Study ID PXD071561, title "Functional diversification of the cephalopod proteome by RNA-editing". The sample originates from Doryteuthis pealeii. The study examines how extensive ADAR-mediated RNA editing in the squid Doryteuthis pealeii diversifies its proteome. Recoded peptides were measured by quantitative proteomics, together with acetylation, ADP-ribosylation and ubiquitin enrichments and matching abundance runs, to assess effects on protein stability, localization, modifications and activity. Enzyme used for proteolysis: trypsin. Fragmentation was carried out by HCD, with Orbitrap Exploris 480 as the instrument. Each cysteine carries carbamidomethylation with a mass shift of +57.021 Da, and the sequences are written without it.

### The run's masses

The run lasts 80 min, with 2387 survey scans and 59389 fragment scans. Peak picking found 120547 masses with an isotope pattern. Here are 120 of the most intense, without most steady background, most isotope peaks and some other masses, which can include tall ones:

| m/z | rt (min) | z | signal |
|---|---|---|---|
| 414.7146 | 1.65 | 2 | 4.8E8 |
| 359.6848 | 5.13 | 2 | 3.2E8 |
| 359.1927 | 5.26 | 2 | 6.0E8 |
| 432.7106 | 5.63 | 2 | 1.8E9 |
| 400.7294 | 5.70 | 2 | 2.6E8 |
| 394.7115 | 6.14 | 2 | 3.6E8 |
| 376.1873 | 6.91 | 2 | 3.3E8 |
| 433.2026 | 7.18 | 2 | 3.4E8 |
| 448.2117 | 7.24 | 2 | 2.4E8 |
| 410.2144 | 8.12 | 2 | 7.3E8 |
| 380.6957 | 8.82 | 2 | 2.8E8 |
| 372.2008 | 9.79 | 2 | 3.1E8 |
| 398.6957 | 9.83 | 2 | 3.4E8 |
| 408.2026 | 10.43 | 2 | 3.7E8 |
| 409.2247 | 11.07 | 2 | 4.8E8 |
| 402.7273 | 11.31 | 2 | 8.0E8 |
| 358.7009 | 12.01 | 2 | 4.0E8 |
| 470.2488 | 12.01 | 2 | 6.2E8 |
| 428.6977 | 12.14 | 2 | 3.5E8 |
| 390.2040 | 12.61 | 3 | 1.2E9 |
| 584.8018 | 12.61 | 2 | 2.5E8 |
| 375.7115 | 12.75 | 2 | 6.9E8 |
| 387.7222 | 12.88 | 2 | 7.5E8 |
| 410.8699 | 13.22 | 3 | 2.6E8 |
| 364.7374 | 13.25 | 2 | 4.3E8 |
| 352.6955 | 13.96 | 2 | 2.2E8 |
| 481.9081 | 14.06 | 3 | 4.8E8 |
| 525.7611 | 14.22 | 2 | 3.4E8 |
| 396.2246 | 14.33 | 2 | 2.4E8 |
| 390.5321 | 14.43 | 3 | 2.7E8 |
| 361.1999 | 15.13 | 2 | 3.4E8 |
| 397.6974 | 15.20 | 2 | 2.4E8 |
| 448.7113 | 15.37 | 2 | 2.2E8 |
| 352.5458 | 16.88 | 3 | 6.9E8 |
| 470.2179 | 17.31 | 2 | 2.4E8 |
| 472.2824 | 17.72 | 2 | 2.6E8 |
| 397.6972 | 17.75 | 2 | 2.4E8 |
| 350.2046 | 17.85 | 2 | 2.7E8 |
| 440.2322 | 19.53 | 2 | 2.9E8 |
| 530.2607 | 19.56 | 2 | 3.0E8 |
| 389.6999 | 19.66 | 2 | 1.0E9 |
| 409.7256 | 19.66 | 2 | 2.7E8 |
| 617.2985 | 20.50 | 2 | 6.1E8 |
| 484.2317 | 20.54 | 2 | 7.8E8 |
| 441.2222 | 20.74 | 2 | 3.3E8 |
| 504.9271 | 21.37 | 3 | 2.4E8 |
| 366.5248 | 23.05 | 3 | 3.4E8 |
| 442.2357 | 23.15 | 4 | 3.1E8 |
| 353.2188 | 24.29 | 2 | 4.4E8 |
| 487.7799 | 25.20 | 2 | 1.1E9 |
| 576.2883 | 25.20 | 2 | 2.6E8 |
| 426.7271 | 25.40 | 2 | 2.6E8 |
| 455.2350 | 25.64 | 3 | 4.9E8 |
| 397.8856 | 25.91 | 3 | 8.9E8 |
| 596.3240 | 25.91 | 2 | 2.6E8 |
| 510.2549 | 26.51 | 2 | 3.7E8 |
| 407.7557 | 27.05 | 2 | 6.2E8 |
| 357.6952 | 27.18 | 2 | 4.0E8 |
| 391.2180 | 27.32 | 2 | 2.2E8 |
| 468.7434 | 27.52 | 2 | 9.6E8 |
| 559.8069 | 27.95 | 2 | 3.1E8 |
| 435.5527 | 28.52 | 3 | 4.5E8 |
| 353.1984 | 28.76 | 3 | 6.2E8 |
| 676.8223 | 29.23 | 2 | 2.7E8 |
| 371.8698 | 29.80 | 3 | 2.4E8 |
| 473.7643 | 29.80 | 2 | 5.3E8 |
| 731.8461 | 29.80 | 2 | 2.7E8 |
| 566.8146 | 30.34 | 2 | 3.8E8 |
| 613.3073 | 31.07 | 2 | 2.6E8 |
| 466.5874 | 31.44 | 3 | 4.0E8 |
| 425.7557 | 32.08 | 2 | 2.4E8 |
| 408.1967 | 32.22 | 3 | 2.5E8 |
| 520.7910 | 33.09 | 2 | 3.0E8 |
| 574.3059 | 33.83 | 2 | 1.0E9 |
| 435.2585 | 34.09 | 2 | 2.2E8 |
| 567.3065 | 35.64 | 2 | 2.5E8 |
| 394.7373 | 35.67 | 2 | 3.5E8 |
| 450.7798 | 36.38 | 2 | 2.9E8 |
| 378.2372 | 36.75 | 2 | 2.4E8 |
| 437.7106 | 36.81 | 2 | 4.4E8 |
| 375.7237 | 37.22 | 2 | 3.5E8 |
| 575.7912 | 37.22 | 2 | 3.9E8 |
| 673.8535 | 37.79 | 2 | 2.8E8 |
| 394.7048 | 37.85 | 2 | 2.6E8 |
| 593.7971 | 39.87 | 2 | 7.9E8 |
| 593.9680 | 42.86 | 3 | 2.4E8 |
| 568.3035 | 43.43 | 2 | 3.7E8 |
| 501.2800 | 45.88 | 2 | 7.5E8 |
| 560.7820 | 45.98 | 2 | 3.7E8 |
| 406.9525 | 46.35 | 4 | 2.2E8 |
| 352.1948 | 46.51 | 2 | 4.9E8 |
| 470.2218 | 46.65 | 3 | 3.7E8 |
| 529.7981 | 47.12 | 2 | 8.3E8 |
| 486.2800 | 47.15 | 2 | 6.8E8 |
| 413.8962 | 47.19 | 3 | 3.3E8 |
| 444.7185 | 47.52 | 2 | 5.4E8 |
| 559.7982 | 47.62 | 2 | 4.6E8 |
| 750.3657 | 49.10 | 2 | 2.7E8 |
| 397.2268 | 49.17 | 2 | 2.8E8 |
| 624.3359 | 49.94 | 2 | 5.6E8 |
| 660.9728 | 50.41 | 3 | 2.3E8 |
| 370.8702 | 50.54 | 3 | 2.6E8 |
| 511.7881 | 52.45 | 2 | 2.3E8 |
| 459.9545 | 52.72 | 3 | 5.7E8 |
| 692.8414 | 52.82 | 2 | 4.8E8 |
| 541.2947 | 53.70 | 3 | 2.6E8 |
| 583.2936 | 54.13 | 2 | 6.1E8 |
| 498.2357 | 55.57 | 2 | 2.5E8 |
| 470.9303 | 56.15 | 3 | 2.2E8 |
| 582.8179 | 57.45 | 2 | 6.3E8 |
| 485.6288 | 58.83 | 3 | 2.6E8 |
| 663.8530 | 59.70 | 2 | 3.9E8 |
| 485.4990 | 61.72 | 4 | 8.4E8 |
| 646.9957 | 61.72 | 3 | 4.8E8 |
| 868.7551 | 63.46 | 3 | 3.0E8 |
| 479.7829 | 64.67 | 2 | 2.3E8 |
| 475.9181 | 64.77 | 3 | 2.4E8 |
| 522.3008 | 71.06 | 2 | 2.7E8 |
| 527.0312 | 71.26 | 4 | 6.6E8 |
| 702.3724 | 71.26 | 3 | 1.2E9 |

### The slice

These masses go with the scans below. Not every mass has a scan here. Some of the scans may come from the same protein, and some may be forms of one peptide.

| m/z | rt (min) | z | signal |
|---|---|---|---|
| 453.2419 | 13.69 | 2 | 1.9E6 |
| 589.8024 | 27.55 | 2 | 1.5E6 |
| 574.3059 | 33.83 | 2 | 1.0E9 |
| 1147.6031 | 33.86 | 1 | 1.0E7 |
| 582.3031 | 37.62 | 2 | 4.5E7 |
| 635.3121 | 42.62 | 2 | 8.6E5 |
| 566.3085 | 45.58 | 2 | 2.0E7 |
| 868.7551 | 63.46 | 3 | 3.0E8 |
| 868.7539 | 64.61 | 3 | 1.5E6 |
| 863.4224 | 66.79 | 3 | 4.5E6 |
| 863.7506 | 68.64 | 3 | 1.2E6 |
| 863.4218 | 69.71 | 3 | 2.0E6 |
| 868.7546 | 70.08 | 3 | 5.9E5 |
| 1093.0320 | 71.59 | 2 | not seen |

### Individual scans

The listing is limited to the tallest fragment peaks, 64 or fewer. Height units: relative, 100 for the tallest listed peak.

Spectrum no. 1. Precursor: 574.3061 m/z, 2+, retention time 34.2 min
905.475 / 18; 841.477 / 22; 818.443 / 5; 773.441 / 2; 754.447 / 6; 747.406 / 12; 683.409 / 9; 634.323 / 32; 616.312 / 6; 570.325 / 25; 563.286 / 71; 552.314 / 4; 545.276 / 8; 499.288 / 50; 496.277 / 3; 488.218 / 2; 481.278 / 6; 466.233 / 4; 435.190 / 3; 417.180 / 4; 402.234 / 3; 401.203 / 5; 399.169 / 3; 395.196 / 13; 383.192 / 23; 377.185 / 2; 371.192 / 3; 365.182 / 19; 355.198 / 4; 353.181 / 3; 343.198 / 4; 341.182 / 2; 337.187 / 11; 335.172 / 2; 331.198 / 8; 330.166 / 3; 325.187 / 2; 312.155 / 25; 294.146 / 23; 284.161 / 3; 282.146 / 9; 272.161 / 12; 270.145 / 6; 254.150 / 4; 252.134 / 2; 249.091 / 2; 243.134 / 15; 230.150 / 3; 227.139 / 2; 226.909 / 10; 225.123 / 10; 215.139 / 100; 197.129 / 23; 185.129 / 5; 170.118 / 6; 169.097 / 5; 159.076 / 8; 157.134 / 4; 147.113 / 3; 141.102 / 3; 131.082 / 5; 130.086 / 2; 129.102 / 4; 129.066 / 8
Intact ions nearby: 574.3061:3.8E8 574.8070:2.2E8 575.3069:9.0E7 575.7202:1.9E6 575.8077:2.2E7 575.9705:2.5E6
Peak labels:
ion	m/z
y1	147.113
y2	294.146
y3	395.196
y4	466.233
y5	563.286
y5++	282.146
y6	634.323
y7	747.406
y8	818.443
y9	905.475
b2	243.134
b3	330.166
b4	401.203
y1-H2O	129.102
y1-NH3	130.086
y2-CH4SO	230.150
y3-CH4SO	331.198
y3-H2O	377.185
y4-CH4SO	402.234
y5-CH4SO	499.288
y5-H2O	545.276
y6-CH4SO	570.325
y6-H2O	616.312
y7-CH4SO	683.409
y8-CH4SO	754.447
y9-CH4SO	841.477
b2-H2O	225.123
b3-H2O	312.155
b4-H2O	383.192
b5-H2O	496.277
a2	215.139
internal-SA-CO	131.082
internal-AP-CO	141.102
internal-AL-CO	157.134
internal-SA	159.076
internal-AP	169.097
internal-AL	185.129
internal-TM(ox)	249.091
internal-PAT-H2O	252.134
internal-ISA-H2O	254.150
internal-PAT	270.145
internal-ISA	272.161
internal-APAT	341.182
internal-SALA	343.198
internal-PATM(ox)	417.180
Interpretation: EISALAPATM(ox)K [99%]

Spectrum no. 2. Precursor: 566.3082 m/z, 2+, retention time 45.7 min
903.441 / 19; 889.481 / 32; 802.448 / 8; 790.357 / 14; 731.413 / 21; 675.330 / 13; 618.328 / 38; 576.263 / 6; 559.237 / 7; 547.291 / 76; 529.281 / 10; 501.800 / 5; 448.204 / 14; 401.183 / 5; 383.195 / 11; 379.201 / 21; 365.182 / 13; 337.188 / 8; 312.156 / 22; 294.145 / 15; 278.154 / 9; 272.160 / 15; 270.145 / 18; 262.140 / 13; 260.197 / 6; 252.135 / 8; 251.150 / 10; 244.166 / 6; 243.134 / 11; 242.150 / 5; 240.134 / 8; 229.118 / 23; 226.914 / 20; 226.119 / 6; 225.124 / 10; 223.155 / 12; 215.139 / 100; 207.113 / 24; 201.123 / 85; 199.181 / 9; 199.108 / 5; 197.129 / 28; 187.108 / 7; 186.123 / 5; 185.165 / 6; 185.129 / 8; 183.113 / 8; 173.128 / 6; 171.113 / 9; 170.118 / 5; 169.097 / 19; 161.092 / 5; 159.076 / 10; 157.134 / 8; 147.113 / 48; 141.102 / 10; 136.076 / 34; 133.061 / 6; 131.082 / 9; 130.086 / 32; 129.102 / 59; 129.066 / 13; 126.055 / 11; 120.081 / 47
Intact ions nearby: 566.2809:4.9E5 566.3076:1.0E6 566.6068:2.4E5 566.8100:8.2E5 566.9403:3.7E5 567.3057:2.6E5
Relative to scan 1, this peptide measures about 16.00 Da lighter. Recurring here: that scan's b2 and y1. Moved by the same mass: scan 1's y2 to 278.154, y3 to 379.201, y5 to 547.291, y6 to 618.328, y7 to 731.413.
Peak labels:
ion	m/z
y1	147.113
y2	278.154
y3	379.201
y5	547.291
y6	618.328
y7	731.413
y8	802.448
y9	889.481
b2	243.134
y1-H2O	129.102
y1-NH3	130.086
y5-H2O	529.281
b2-H2O	225.124
b3-H2O	312.156
b4-H2O	383.195
a2	215.139
internal-APA	240.134
internal-PAT-H2O	252.135
internal-PAT	270.145
internal-ISA	272.160
internal-PATM	401.183
Interpretation: EISALAPATMK [99%]

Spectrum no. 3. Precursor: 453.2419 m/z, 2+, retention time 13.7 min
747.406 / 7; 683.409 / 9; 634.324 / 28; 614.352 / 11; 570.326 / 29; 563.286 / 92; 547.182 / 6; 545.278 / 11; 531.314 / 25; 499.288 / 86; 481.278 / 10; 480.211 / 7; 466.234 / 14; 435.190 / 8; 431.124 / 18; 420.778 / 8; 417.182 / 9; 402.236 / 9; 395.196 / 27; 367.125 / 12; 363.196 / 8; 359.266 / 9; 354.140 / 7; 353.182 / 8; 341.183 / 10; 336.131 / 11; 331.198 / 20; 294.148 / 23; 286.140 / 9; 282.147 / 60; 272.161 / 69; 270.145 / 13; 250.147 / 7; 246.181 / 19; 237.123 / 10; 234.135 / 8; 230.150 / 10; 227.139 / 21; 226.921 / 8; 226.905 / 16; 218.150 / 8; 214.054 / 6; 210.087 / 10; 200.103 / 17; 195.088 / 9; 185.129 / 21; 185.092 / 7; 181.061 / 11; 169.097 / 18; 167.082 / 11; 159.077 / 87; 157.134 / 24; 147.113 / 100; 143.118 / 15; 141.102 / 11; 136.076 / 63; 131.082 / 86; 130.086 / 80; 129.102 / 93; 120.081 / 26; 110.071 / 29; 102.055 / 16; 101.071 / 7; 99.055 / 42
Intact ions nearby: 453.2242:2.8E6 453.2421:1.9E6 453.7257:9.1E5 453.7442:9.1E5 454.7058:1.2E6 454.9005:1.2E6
Relative to scan 1, this peptide measures about 242.13 Da lighter. The peaks in common include scan 1's y1, y2, y3, y4, y5, y5++, y6 and y7. Moved by the same mass: scan 1's b4 to 159.077 (b2 here).
Peak labels:
ion	m/z
y1	147.113
y2	294.148
y3	395.196
y4	466.234
y5	563.286
y5++	282.147
y6	634.324
y7	747.406
b2	159.077
b3	272.161
y1-H2O	129.102
y1-NH3	130.086
y2-CH4SO	230.150
y3-CH4SO	331.198
y4-CH4SO	402.236
y5-CH4SO	499.288
y5-H2O	545.278
y5-CH4SO++	250.147
y6-CH4SO	570.326
y7-CH4SO	683.409
a2	131.082
internal-AP-CO	141.102
internal-AL-CO	157.134
internal-AP	169.097
internal-AL	185.129
internal-PAT	270.145
internal-APAT	341.183
internal-PATM(ox)	417.182
Interpretation: SALAPATM(ox)K [99%]

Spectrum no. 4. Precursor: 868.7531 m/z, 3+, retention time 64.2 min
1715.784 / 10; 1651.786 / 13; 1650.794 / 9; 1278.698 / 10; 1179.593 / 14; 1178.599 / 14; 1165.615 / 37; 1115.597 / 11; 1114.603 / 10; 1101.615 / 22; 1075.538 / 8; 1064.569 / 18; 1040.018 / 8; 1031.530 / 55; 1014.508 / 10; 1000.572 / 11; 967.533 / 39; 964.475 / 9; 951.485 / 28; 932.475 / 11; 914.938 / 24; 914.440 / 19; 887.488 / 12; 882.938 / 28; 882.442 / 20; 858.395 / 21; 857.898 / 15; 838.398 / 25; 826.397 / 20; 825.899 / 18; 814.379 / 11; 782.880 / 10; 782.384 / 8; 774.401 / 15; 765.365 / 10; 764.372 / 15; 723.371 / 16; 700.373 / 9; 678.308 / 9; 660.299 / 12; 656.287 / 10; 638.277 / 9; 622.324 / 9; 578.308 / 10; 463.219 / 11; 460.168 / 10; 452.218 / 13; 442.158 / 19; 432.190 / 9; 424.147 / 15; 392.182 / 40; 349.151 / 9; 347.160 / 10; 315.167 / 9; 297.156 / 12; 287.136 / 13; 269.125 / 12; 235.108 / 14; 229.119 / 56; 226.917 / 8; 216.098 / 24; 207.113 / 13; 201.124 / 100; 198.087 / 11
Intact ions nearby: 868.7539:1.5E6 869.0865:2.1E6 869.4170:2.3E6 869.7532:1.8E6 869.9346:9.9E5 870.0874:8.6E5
Peak labels:
ion	m/z
y4	578.308
y6	764.372
y9	1031.530
y15++	814.379
y16++	857.898
y17++	914.440
y19++	1014.508
b2	229.119
b3	392.182
b4	463.219
b6	678.308
y6-CH4SO	700.373
y9-CH4SO	967.533
y15-CH4SO++	782.384
y16-CH4SO	1650.794
y16-CH4SO++	825.899
y17-CH4SO++	882.442
b6-H2O	660.299
a2	201.124
internal-ANT-H2O	269.125
internal-ANT	287.136
internal-NTV-H2O	297.156
internal-NTV	315.167
internal-YAN	349.151
y15-CH4SO++ 13C	782.880
y16-CH4SO++ 13C	826.397
y16++ 13C	858.395
y17-CH4SO++ 13C	882.938
y17++ 13C	914.938
y16-CH4SO 13C	1651.786
Interpretation: DLYANTVLSGGSTMYPGIADRM(ox)QK [90%]

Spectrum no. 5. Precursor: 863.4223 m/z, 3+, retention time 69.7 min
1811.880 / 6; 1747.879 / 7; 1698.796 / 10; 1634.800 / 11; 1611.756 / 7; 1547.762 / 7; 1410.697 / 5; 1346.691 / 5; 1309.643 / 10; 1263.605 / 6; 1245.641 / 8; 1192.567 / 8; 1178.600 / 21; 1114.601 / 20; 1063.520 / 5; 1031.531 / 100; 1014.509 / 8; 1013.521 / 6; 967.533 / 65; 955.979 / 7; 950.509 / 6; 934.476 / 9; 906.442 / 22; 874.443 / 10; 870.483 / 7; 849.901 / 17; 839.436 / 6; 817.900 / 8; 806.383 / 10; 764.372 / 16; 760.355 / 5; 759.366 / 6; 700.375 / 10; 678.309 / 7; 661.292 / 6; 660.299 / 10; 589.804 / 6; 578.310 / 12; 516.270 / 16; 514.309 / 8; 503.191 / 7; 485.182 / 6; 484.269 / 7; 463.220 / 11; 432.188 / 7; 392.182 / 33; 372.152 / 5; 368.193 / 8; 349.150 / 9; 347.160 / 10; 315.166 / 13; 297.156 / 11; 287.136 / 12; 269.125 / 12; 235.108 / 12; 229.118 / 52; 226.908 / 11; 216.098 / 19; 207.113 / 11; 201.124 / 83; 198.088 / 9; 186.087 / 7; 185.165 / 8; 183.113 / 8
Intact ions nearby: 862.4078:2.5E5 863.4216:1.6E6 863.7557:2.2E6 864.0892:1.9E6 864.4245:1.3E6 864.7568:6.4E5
Peak labels:
ion	m/z
y4	578.310
y6	764.372
y8	934.476
y9	1031.531
y9++	516.270
y10	1178.600
y10++	589.804
y11	1309.643
y12	1410.697
y15	1611.756
y15++	806.383
y16	1698.796
y16++	849.901
y17	1811.880
y17++	906.442
y18++	955.979
y20++	1063.520
b2	229.118
b3	392.182
b4	463.220
b6	678.309
y4-CH4SO	514.309
y6-CH4SO	700.375
y8-CH4SO	870.483
y9-CH4SO	967.533
y9-H2O	1013.521
y9-NH3	1014.509
y9-CH4SO++	484.269
y10-CH4SO	1114.601
y11-CH4SO	1245.641
y12-CH4SO	1346.691
y15-CH4SO	1547.762
y16-CH4SO	1634.800
y16-CH4SO++	817.900
y17-CH4SO	1747.879
y17-CH4SO++	874.443
b6-H2O	660.299
b7-H2O	759.366
b7-NH3	760.355
a2	201.124
internal-AN	186.087
internal-NT-H2O	198.088
internal-YA-CO	207.113
internal-NT	216.098
internal-YA	235.108
internal-ANT-H2O	269.125
internal-ANT	287.136
internal-NTV-H2O	297.156
internal-NTV	315.166
internal-YAN	349.150
Interpretation: DLYANTVLSGGSTMFPGIADRM(ox)QK [99%]

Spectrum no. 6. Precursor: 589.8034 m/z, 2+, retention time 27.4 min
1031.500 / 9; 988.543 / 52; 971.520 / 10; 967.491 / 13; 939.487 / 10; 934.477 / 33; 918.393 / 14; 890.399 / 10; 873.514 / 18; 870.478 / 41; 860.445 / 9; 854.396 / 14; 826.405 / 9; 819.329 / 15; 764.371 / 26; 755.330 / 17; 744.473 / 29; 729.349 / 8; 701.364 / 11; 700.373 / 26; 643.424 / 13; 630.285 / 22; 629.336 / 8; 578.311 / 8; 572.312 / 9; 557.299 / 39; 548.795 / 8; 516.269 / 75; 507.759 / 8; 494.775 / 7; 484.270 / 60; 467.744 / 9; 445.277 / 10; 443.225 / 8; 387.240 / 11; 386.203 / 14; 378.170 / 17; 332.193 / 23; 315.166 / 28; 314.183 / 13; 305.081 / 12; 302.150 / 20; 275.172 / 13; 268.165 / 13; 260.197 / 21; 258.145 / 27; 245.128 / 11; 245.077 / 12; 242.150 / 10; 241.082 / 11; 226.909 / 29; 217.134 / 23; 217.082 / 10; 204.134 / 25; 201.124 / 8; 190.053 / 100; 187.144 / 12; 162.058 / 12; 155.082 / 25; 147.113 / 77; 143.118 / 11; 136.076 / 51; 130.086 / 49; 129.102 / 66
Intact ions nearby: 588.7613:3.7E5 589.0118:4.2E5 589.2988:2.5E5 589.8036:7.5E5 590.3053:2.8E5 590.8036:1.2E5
Compared with scan 5, the neutral mass is about 1409.65 Da lighter. Recurring here: scan 5's y4, y6, y8 and y9++.
Peak labels:
ion	m/z
y1	147.113
y2	275.172
y4	578.311
y6	764.371
y8	934.477
y8++	467.744
y9++	516.269
b2	245.128
b3	302.150
y1-H2O	129.102
y1-NH3	130.086
y2-NH3	258.145
y5-CH4SO	629.336
y6-CH4SO	700.373
y8-CH4SO	870.478
y9-CH4SO++	484.270
y9-NH3++	507.759
a2	217.134
internal-GIA	242.150
internal-PGI	268.165
Interpretation: FPGIADRM(ox)QK [99%]

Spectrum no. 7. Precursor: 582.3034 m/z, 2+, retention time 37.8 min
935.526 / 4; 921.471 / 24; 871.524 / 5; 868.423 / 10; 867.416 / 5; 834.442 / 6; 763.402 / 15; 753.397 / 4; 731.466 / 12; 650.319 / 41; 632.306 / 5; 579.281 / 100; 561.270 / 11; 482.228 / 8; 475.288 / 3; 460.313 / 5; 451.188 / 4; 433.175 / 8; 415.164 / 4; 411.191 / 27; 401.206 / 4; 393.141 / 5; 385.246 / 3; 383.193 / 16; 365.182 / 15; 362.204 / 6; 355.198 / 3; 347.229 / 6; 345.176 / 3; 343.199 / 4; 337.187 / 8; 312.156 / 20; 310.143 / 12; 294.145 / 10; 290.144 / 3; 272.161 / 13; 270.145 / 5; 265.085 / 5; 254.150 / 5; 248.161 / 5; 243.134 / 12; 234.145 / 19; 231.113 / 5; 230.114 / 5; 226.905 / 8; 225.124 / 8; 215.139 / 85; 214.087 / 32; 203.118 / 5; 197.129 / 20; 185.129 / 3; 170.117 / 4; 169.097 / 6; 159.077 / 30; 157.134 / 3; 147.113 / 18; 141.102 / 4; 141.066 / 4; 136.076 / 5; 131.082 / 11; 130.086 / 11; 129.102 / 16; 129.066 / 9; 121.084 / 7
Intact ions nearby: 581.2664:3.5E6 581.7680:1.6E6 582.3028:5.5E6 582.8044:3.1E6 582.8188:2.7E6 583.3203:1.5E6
Relative to scan 2, this peptide measures about 31.99 Da heavier. The peaks in common include that scan's b2 and y1. Shifted by that mass: that scan's y2 to 310.143, y3 to 411.191, y5 to 579.281, y6 to 650.319, y7 to 763.402.
Peak labels:
ion	m/z
y1	147.113
y2	310.143
y3	411.191
y4	482.228
y5	579.281
y5++	290.144
y6	650.319
y7	763.402
y8	834.442
y9	921.471
b2	243.134
b4	401.206
y1-H2O	129.102
y1-NH3	130.086
y5-H2O	561.270
y6-H2O	632.306
b2-H2O	225.124
b3-H2O	312.156
b4-H2O	383.193
a2	215.139
internal-SA-CO	131.082
internal-SA-H2O	141.066
internal-AP-CO	141.102
internal-AL-CO	157.134
internal-SA	159.077
internal-AP	169.097
internal-AL	185.129
internal-ISA-H2O	254.150
internal-TM(diox)	265.085
internal-PAT	270.145
internal-ISA	272.161
internal-SALA	343.199
internal-ISAL	385.246
internal-PATM(diox)	433.175
Interpretation: EISALAPATM(diox)K [90%]

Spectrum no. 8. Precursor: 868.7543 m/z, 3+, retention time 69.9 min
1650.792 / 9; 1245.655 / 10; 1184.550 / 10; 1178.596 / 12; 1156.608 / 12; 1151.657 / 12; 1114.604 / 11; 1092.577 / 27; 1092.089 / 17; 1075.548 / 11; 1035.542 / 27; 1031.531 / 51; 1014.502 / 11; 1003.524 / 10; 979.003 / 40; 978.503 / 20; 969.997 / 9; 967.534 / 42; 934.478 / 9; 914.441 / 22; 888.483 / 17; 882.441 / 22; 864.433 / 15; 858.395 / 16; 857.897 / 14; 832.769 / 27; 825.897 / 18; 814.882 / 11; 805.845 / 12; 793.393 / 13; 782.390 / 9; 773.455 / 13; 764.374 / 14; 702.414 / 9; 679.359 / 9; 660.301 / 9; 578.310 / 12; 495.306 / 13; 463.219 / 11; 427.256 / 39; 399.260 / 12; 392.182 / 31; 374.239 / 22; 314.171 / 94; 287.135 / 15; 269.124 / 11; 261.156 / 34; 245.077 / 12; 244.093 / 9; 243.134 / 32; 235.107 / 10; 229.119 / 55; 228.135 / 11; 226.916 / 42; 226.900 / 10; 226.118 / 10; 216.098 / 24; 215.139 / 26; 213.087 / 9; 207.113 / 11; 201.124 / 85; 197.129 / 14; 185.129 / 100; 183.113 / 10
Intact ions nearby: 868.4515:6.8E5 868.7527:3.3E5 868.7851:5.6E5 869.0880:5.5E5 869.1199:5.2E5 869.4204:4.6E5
The same precursor as scan 4, but 6 min later. The peaks in common include that scan's b3, b4, y4, y6, y9, y16++, y17++ and y19++.
Peak labels:
ion	m/z
y4	578.310
y6	764.374
y8	934.478
y9	1031.531
y16++	857.897
y17++	914.441
y19++	1014.502
b2	229.119
b3	392.182
b4	463.219
y9-CH4SO	967.534
y16-CH4SO	1650.792
y16-CH4SO++	825.897
y17-CH4SO++	882.441
b6-H2O	660.301
a2	201.124
internal-ANT-H2O	269.124
internal-ANT	287.135
y16++ 13C	858.395
Interpretation: DLYANTVLSGGSTMYPGIADRM(ox)QK [90%]

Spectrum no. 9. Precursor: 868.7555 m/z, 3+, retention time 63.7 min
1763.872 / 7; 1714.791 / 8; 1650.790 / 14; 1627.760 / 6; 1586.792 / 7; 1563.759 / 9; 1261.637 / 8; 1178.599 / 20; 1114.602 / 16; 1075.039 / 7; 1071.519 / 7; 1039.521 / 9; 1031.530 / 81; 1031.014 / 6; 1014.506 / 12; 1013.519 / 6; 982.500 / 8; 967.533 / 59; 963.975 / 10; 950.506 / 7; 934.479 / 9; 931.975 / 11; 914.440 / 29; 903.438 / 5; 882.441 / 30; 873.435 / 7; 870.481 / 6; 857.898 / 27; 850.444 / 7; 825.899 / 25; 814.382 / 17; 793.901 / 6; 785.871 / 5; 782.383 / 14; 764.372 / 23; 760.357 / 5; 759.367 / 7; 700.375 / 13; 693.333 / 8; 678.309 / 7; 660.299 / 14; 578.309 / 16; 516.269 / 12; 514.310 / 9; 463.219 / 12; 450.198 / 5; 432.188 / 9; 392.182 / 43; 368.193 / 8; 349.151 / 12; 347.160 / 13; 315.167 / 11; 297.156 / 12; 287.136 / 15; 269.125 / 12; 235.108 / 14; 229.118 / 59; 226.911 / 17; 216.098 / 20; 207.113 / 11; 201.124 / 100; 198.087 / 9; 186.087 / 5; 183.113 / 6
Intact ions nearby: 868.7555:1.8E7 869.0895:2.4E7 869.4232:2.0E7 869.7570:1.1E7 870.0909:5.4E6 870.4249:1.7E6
Peak labels: no assignments
Interpretation: not identified

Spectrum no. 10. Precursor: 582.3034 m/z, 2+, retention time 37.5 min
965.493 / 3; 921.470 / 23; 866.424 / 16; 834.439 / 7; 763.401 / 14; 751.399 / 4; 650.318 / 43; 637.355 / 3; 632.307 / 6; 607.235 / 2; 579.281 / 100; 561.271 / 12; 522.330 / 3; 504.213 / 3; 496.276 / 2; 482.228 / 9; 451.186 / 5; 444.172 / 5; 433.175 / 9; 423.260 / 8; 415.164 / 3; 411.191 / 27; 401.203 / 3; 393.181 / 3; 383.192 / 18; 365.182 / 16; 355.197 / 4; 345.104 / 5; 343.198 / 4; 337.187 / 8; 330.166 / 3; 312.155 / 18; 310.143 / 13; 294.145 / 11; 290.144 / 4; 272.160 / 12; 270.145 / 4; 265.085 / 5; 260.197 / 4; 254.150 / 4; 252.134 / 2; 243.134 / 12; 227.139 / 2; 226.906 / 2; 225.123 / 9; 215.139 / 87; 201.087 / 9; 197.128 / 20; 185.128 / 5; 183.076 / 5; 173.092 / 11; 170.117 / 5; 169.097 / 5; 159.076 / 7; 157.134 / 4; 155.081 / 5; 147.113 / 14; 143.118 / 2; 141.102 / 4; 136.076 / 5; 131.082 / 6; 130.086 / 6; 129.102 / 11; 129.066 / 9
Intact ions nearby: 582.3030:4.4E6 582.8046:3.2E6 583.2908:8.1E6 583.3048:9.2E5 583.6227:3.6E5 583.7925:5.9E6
Same precursor as scan 7 and at about the same time. Shared peaks include scan 7's y3, y4, y5, y5++, y6, y7, y8 and y9.
Peak labels:
ion	m/z
y1	147.113
y2	310.143
y3	411.191
y4	482.228
y5	579.281
y5++	290.144
y6	650.318
y7	763.401
y8	834.439
y9	921.470
b2	243.134
b3	330.166
b4	401.203
y1-H2O	129.102
y1-NH3	130.086
y3-H2O	393.181
y5-H2O	561.271
y6-H2O	632.307
b2-H2O	225.123
b3-H2O	312.155
b4-H2O	383.192
b5-H2O	496.276
a2	215.139
internal-SA-CO	131.082
internal-AP-CO	141.102
internal-AT-H2O	155.081
internal-AL-CO	157.134
internal-SA	159.076
internal-AP	169.097
internal-AT	173.092
internal-AL	185.128
internal-PAT-H2O	252.134
internal-ISA-H2O	254.150
internal-TM(diox)	265.085
internal-PAT	270.145
internal-ISA	272.160
internal-SALA	343.198
internal-PATM(diox)	433.175
Interpretation: EISALAPATM(diox)K [90%]

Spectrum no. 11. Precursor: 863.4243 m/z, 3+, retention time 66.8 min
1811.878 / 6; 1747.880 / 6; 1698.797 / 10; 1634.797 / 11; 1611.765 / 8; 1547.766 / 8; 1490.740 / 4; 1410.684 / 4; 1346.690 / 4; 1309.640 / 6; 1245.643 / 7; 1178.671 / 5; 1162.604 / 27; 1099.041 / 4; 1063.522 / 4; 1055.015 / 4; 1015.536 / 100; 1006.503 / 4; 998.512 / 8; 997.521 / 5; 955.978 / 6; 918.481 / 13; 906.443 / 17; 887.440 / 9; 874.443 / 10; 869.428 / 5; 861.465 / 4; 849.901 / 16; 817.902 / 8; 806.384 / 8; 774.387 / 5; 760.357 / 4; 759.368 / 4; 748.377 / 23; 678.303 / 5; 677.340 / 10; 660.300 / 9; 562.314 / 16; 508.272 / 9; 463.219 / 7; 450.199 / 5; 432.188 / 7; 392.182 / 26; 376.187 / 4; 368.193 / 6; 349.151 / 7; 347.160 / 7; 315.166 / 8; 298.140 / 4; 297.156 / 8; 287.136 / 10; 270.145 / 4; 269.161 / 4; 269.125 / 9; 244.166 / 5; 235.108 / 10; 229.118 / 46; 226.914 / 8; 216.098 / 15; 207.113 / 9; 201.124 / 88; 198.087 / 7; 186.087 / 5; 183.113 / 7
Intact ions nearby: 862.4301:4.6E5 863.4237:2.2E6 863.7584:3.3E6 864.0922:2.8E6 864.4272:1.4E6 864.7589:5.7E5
Peak labels: no assignments
Interpretation: no peptide assigned

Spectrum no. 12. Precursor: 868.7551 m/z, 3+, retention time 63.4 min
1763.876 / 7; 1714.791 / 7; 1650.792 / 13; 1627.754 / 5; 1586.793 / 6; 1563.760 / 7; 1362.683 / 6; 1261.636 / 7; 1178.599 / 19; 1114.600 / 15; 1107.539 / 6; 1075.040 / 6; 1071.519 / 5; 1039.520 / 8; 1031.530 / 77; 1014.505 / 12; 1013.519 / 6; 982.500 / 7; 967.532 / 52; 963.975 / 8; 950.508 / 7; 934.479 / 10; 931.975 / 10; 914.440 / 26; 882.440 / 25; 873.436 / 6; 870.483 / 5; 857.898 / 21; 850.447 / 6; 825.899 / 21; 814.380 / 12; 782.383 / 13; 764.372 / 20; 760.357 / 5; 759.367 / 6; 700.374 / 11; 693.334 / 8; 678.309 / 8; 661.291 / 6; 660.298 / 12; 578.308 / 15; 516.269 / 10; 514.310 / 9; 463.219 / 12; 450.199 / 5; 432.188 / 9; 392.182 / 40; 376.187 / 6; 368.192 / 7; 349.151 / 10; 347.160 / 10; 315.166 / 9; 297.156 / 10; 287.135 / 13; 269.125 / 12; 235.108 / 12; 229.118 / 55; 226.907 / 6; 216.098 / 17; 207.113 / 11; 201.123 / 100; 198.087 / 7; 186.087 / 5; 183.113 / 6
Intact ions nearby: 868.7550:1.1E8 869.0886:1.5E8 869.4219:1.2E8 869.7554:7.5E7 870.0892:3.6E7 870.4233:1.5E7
Peak labels: no assignments
Interpretation: no reliable match

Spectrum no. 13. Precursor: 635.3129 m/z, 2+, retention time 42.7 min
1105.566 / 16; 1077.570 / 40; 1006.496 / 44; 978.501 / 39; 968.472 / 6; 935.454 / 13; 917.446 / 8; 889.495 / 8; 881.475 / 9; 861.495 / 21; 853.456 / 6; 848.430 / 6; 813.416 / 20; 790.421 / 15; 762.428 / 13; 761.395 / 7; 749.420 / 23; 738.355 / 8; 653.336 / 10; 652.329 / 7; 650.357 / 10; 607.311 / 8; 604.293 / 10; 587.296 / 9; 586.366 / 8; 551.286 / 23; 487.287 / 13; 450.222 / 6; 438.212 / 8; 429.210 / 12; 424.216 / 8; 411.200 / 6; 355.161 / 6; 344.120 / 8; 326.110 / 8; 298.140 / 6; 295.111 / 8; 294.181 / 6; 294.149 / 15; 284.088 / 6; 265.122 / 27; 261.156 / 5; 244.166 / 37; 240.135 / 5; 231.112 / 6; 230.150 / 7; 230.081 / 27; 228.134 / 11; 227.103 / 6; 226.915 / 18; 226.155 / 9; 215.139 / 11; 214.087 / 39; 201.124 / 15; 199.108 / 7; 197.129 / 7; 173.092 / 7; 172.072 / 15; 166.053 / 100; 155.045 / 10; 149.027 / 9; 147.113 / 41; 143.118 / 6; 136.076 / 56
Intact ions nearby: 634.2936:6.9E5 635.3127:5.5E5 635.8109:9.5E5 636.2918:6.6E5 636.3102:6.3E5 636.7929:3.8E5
Peak labels:
ion	m/z
y1	147.113
y2	294.149
y5	551.286
y6	650.357
y7	813.416
b3	230.081
b5	344.120
y2-CH4SO	230.150
y5-CH4SO	487.287
y7-CH4SO	749.420
b5-H2O	326.110
internal-GGI	228.134
imm. Y	136.076
Interpretation: GGDGGIYVGSIM(ox)K [99%]

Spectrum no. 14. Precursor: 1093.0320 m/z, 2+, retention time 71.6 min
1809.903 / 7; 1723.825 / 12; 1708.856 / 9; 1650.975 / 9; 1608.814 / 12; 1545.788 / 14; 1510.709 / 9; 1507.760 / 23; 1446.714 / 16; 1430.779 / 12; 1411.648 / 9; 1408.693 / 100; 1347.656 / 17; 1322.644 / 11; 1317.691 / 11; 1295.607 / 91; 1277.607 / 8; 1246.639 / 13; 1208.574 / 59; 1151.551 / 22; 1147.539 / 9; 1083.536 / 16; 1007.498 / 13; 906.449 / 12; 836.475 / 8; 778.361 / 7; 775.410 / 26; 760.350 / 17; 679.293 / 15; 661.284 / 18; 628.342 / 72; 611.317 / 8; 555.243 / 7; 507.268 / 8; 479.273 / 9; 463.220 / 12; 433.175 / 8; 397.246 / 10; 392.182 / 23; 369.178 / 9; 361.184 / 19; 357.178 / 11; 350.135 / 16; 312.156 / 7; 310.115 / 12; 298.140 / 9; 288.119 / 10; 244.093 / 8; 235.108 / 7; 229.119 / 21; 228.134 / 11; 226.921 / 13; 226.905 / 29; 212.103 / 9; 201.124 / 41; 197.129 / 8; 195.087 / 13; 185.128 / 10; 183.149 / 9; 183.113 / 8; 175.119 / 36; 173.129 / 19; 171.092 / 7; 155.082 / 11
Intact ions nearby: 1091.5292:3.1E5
Against scan 5, this peptide measures about 403.20 Da lighter. Recurring here: that scan's b2, b3 and b4. Shifted by that mass: that scan's y4 to 175.119 (y1 here), y6 to 361.184 (y3 here), y9 to 628.342 (y6 here), y10 to 775.410 (y7 here), y11 to 906.449 (y8 here).
Peak labels:
ion	m/z
y1	175.119
y3	361.184
y6	628.342
y7	775.410
y8	906.449
y9	1007.498
y11	1151.551
y12	1208.574
y13	1295.607
y14	1408.693
y15	1507.760
y16	1608.814
b2	229.119
b3	392.182
b4	463.220
y6-NH3	611.317
y13-H2O	1277.607
b6-NH3	661.284
b7-NH3	760.350
a2	201.124
internal-PG	155.082
internal-IA	185.128
internal-YA	235.108
internal-GIAD	357.178
Interpretation: DLYANTVLSGGSTMFPGIADR [99%]

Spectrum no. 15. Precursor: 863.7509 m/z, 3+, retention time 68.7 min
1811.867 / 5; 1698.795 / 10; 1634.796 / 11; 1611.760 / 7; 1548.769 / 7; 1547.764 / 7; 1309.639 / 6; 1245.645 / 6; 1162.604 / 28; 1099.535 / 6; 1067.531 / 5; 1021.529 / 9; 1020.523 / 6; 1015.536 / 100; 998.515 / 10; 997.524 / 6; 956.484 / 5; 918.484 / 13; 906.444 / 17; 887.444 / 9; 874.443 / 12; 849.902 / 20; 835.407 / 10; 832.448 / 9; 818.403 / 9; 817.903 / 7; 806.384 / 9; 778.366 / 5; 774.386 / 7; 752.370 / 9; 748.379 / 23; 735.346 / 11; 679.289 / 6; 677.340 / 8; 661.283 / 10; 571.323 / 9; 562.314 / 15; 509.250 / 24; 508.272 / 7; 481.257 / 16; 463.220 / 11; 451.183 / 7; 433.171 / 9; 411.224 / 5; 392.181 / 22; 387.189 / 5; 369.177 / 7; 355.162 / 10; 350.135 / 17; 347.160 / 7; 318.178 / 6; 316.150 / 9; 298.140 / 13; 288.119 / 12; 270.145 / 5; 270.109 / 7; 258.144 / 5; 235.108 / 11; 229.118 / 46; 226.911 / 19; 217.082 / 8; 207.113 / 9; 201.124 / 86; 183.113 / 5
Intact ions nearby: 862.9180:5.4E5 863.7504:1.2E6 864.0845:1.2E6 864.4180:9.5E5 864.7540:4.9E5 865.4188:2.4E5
Compared with scan 5, this peptide measures about 0.99 Da heavier. The peaks in common include that scan's b4, y11, y15, y15++, y16, y16++, y17 and y17++. Moved by the same mass: that scan's b6 to 679.289.
Peak labels:
ion	m/z
y4	562.314
y5	677.340
y6	748.379
y8	918.484
y9	1015.536
y9++	508.272
y10	1162.604
y11	1309.639
y15	1611.760
y15++	806.384
y16	1698.795
y16++	849.902
y17	1811.867
y17++	906.444
y21++	1099.535
b2	229.118
b3	392.181
b4	463.220
b6	679.289
b7	778.366
y2-NH3	258.144
y9-H2O	997.524
y9-NH3	998.515
y11-CH4SO	1245.645
y15-CH4SO	1547.764
y15-CH4SO++	774.386
y16-CH4SO	1634.796
y16-CH4SO++	817.903
y17-CH4SO++	874.443
y21-CH4SO++	1067.531
b6-H2O	661.283
a2	201.124
internal-YA-CO	207.113
internal-N(deam)T	217.082
internal-YA	235.108
internal-AN(deam)T-H2O	270.109
internal-AN(deam)T	288.119
internal-N(deam)TV-H2O	298.140
internal-N(deam)TV	316.150
internal-YAN(deam)	350.135
internal-AN(deam)TV	387.189
internal-YAN(deam)T	451.183
y16-CH4SO++ 13C	818.403
y15-CH4SO 13C	1548.769
Interpretation: DLYAN(deam)TVLSGGSTM(ox)FPGIADRMQK [95%]

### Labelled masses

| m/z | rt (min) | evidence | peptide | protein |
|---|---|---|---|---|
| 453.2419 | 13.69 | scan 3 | SALAPATM(ox)K | Beta actin (A4D0I0) |
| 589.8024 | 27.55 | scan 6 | FPGIADRM(ox)QK | Beta actin (A4D0I0) |
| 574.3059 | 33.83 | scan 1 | EISALAPATM(ox)K | Beta actin (A4D0I0) |
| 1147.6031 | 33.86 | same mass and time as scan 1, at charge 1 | EISALAPATM(ox)K | Beta actin (A4D0I0) |
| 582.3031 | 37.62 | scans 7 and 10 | EISALAPATM(diox)K | Beta actin (A4D0I0) |
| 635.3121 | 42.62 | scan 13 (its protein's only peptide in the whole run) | GGDGGIYVGSIM(ox)K | Dvl (rests on one peptide) |
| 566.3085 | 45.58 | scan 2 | EISALAPATMK | Beta actin (A4D0I0) |
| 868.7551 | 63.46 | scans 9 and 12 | unlabelled | - |
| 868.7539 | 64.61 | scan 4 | DLYANTVLSGGSTMYPGIADRM(ox)QK | - |
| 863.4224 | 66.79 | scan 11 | unlabelled | - |
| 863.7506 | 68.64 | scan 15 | DLYAN(deam)TVLSGGSTM(ox)FPGIADRMQK | Beta actin (A4D0I0) |
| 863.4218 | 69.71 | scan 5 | DLYANTVLSGGSTMFPGIADRM(ox)QK | Beta actin (A4D0I0) |
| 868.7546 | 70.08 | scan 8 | DLYANTVLSGGSTMYPGIADRM(ox)QK | - |
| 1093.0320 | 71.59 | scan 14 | DLYANTVLSGGSTMFPGIADR | Beta actin (A4D0I0) |

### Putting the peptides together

- Scans 1, 2, 3, 5, 6, 7, 10, 14 and 15: 5 peptides of Beta actin (A4D0I0, Doryteuthis pealeii). These scans cover residues 292-326 of its 375 residues.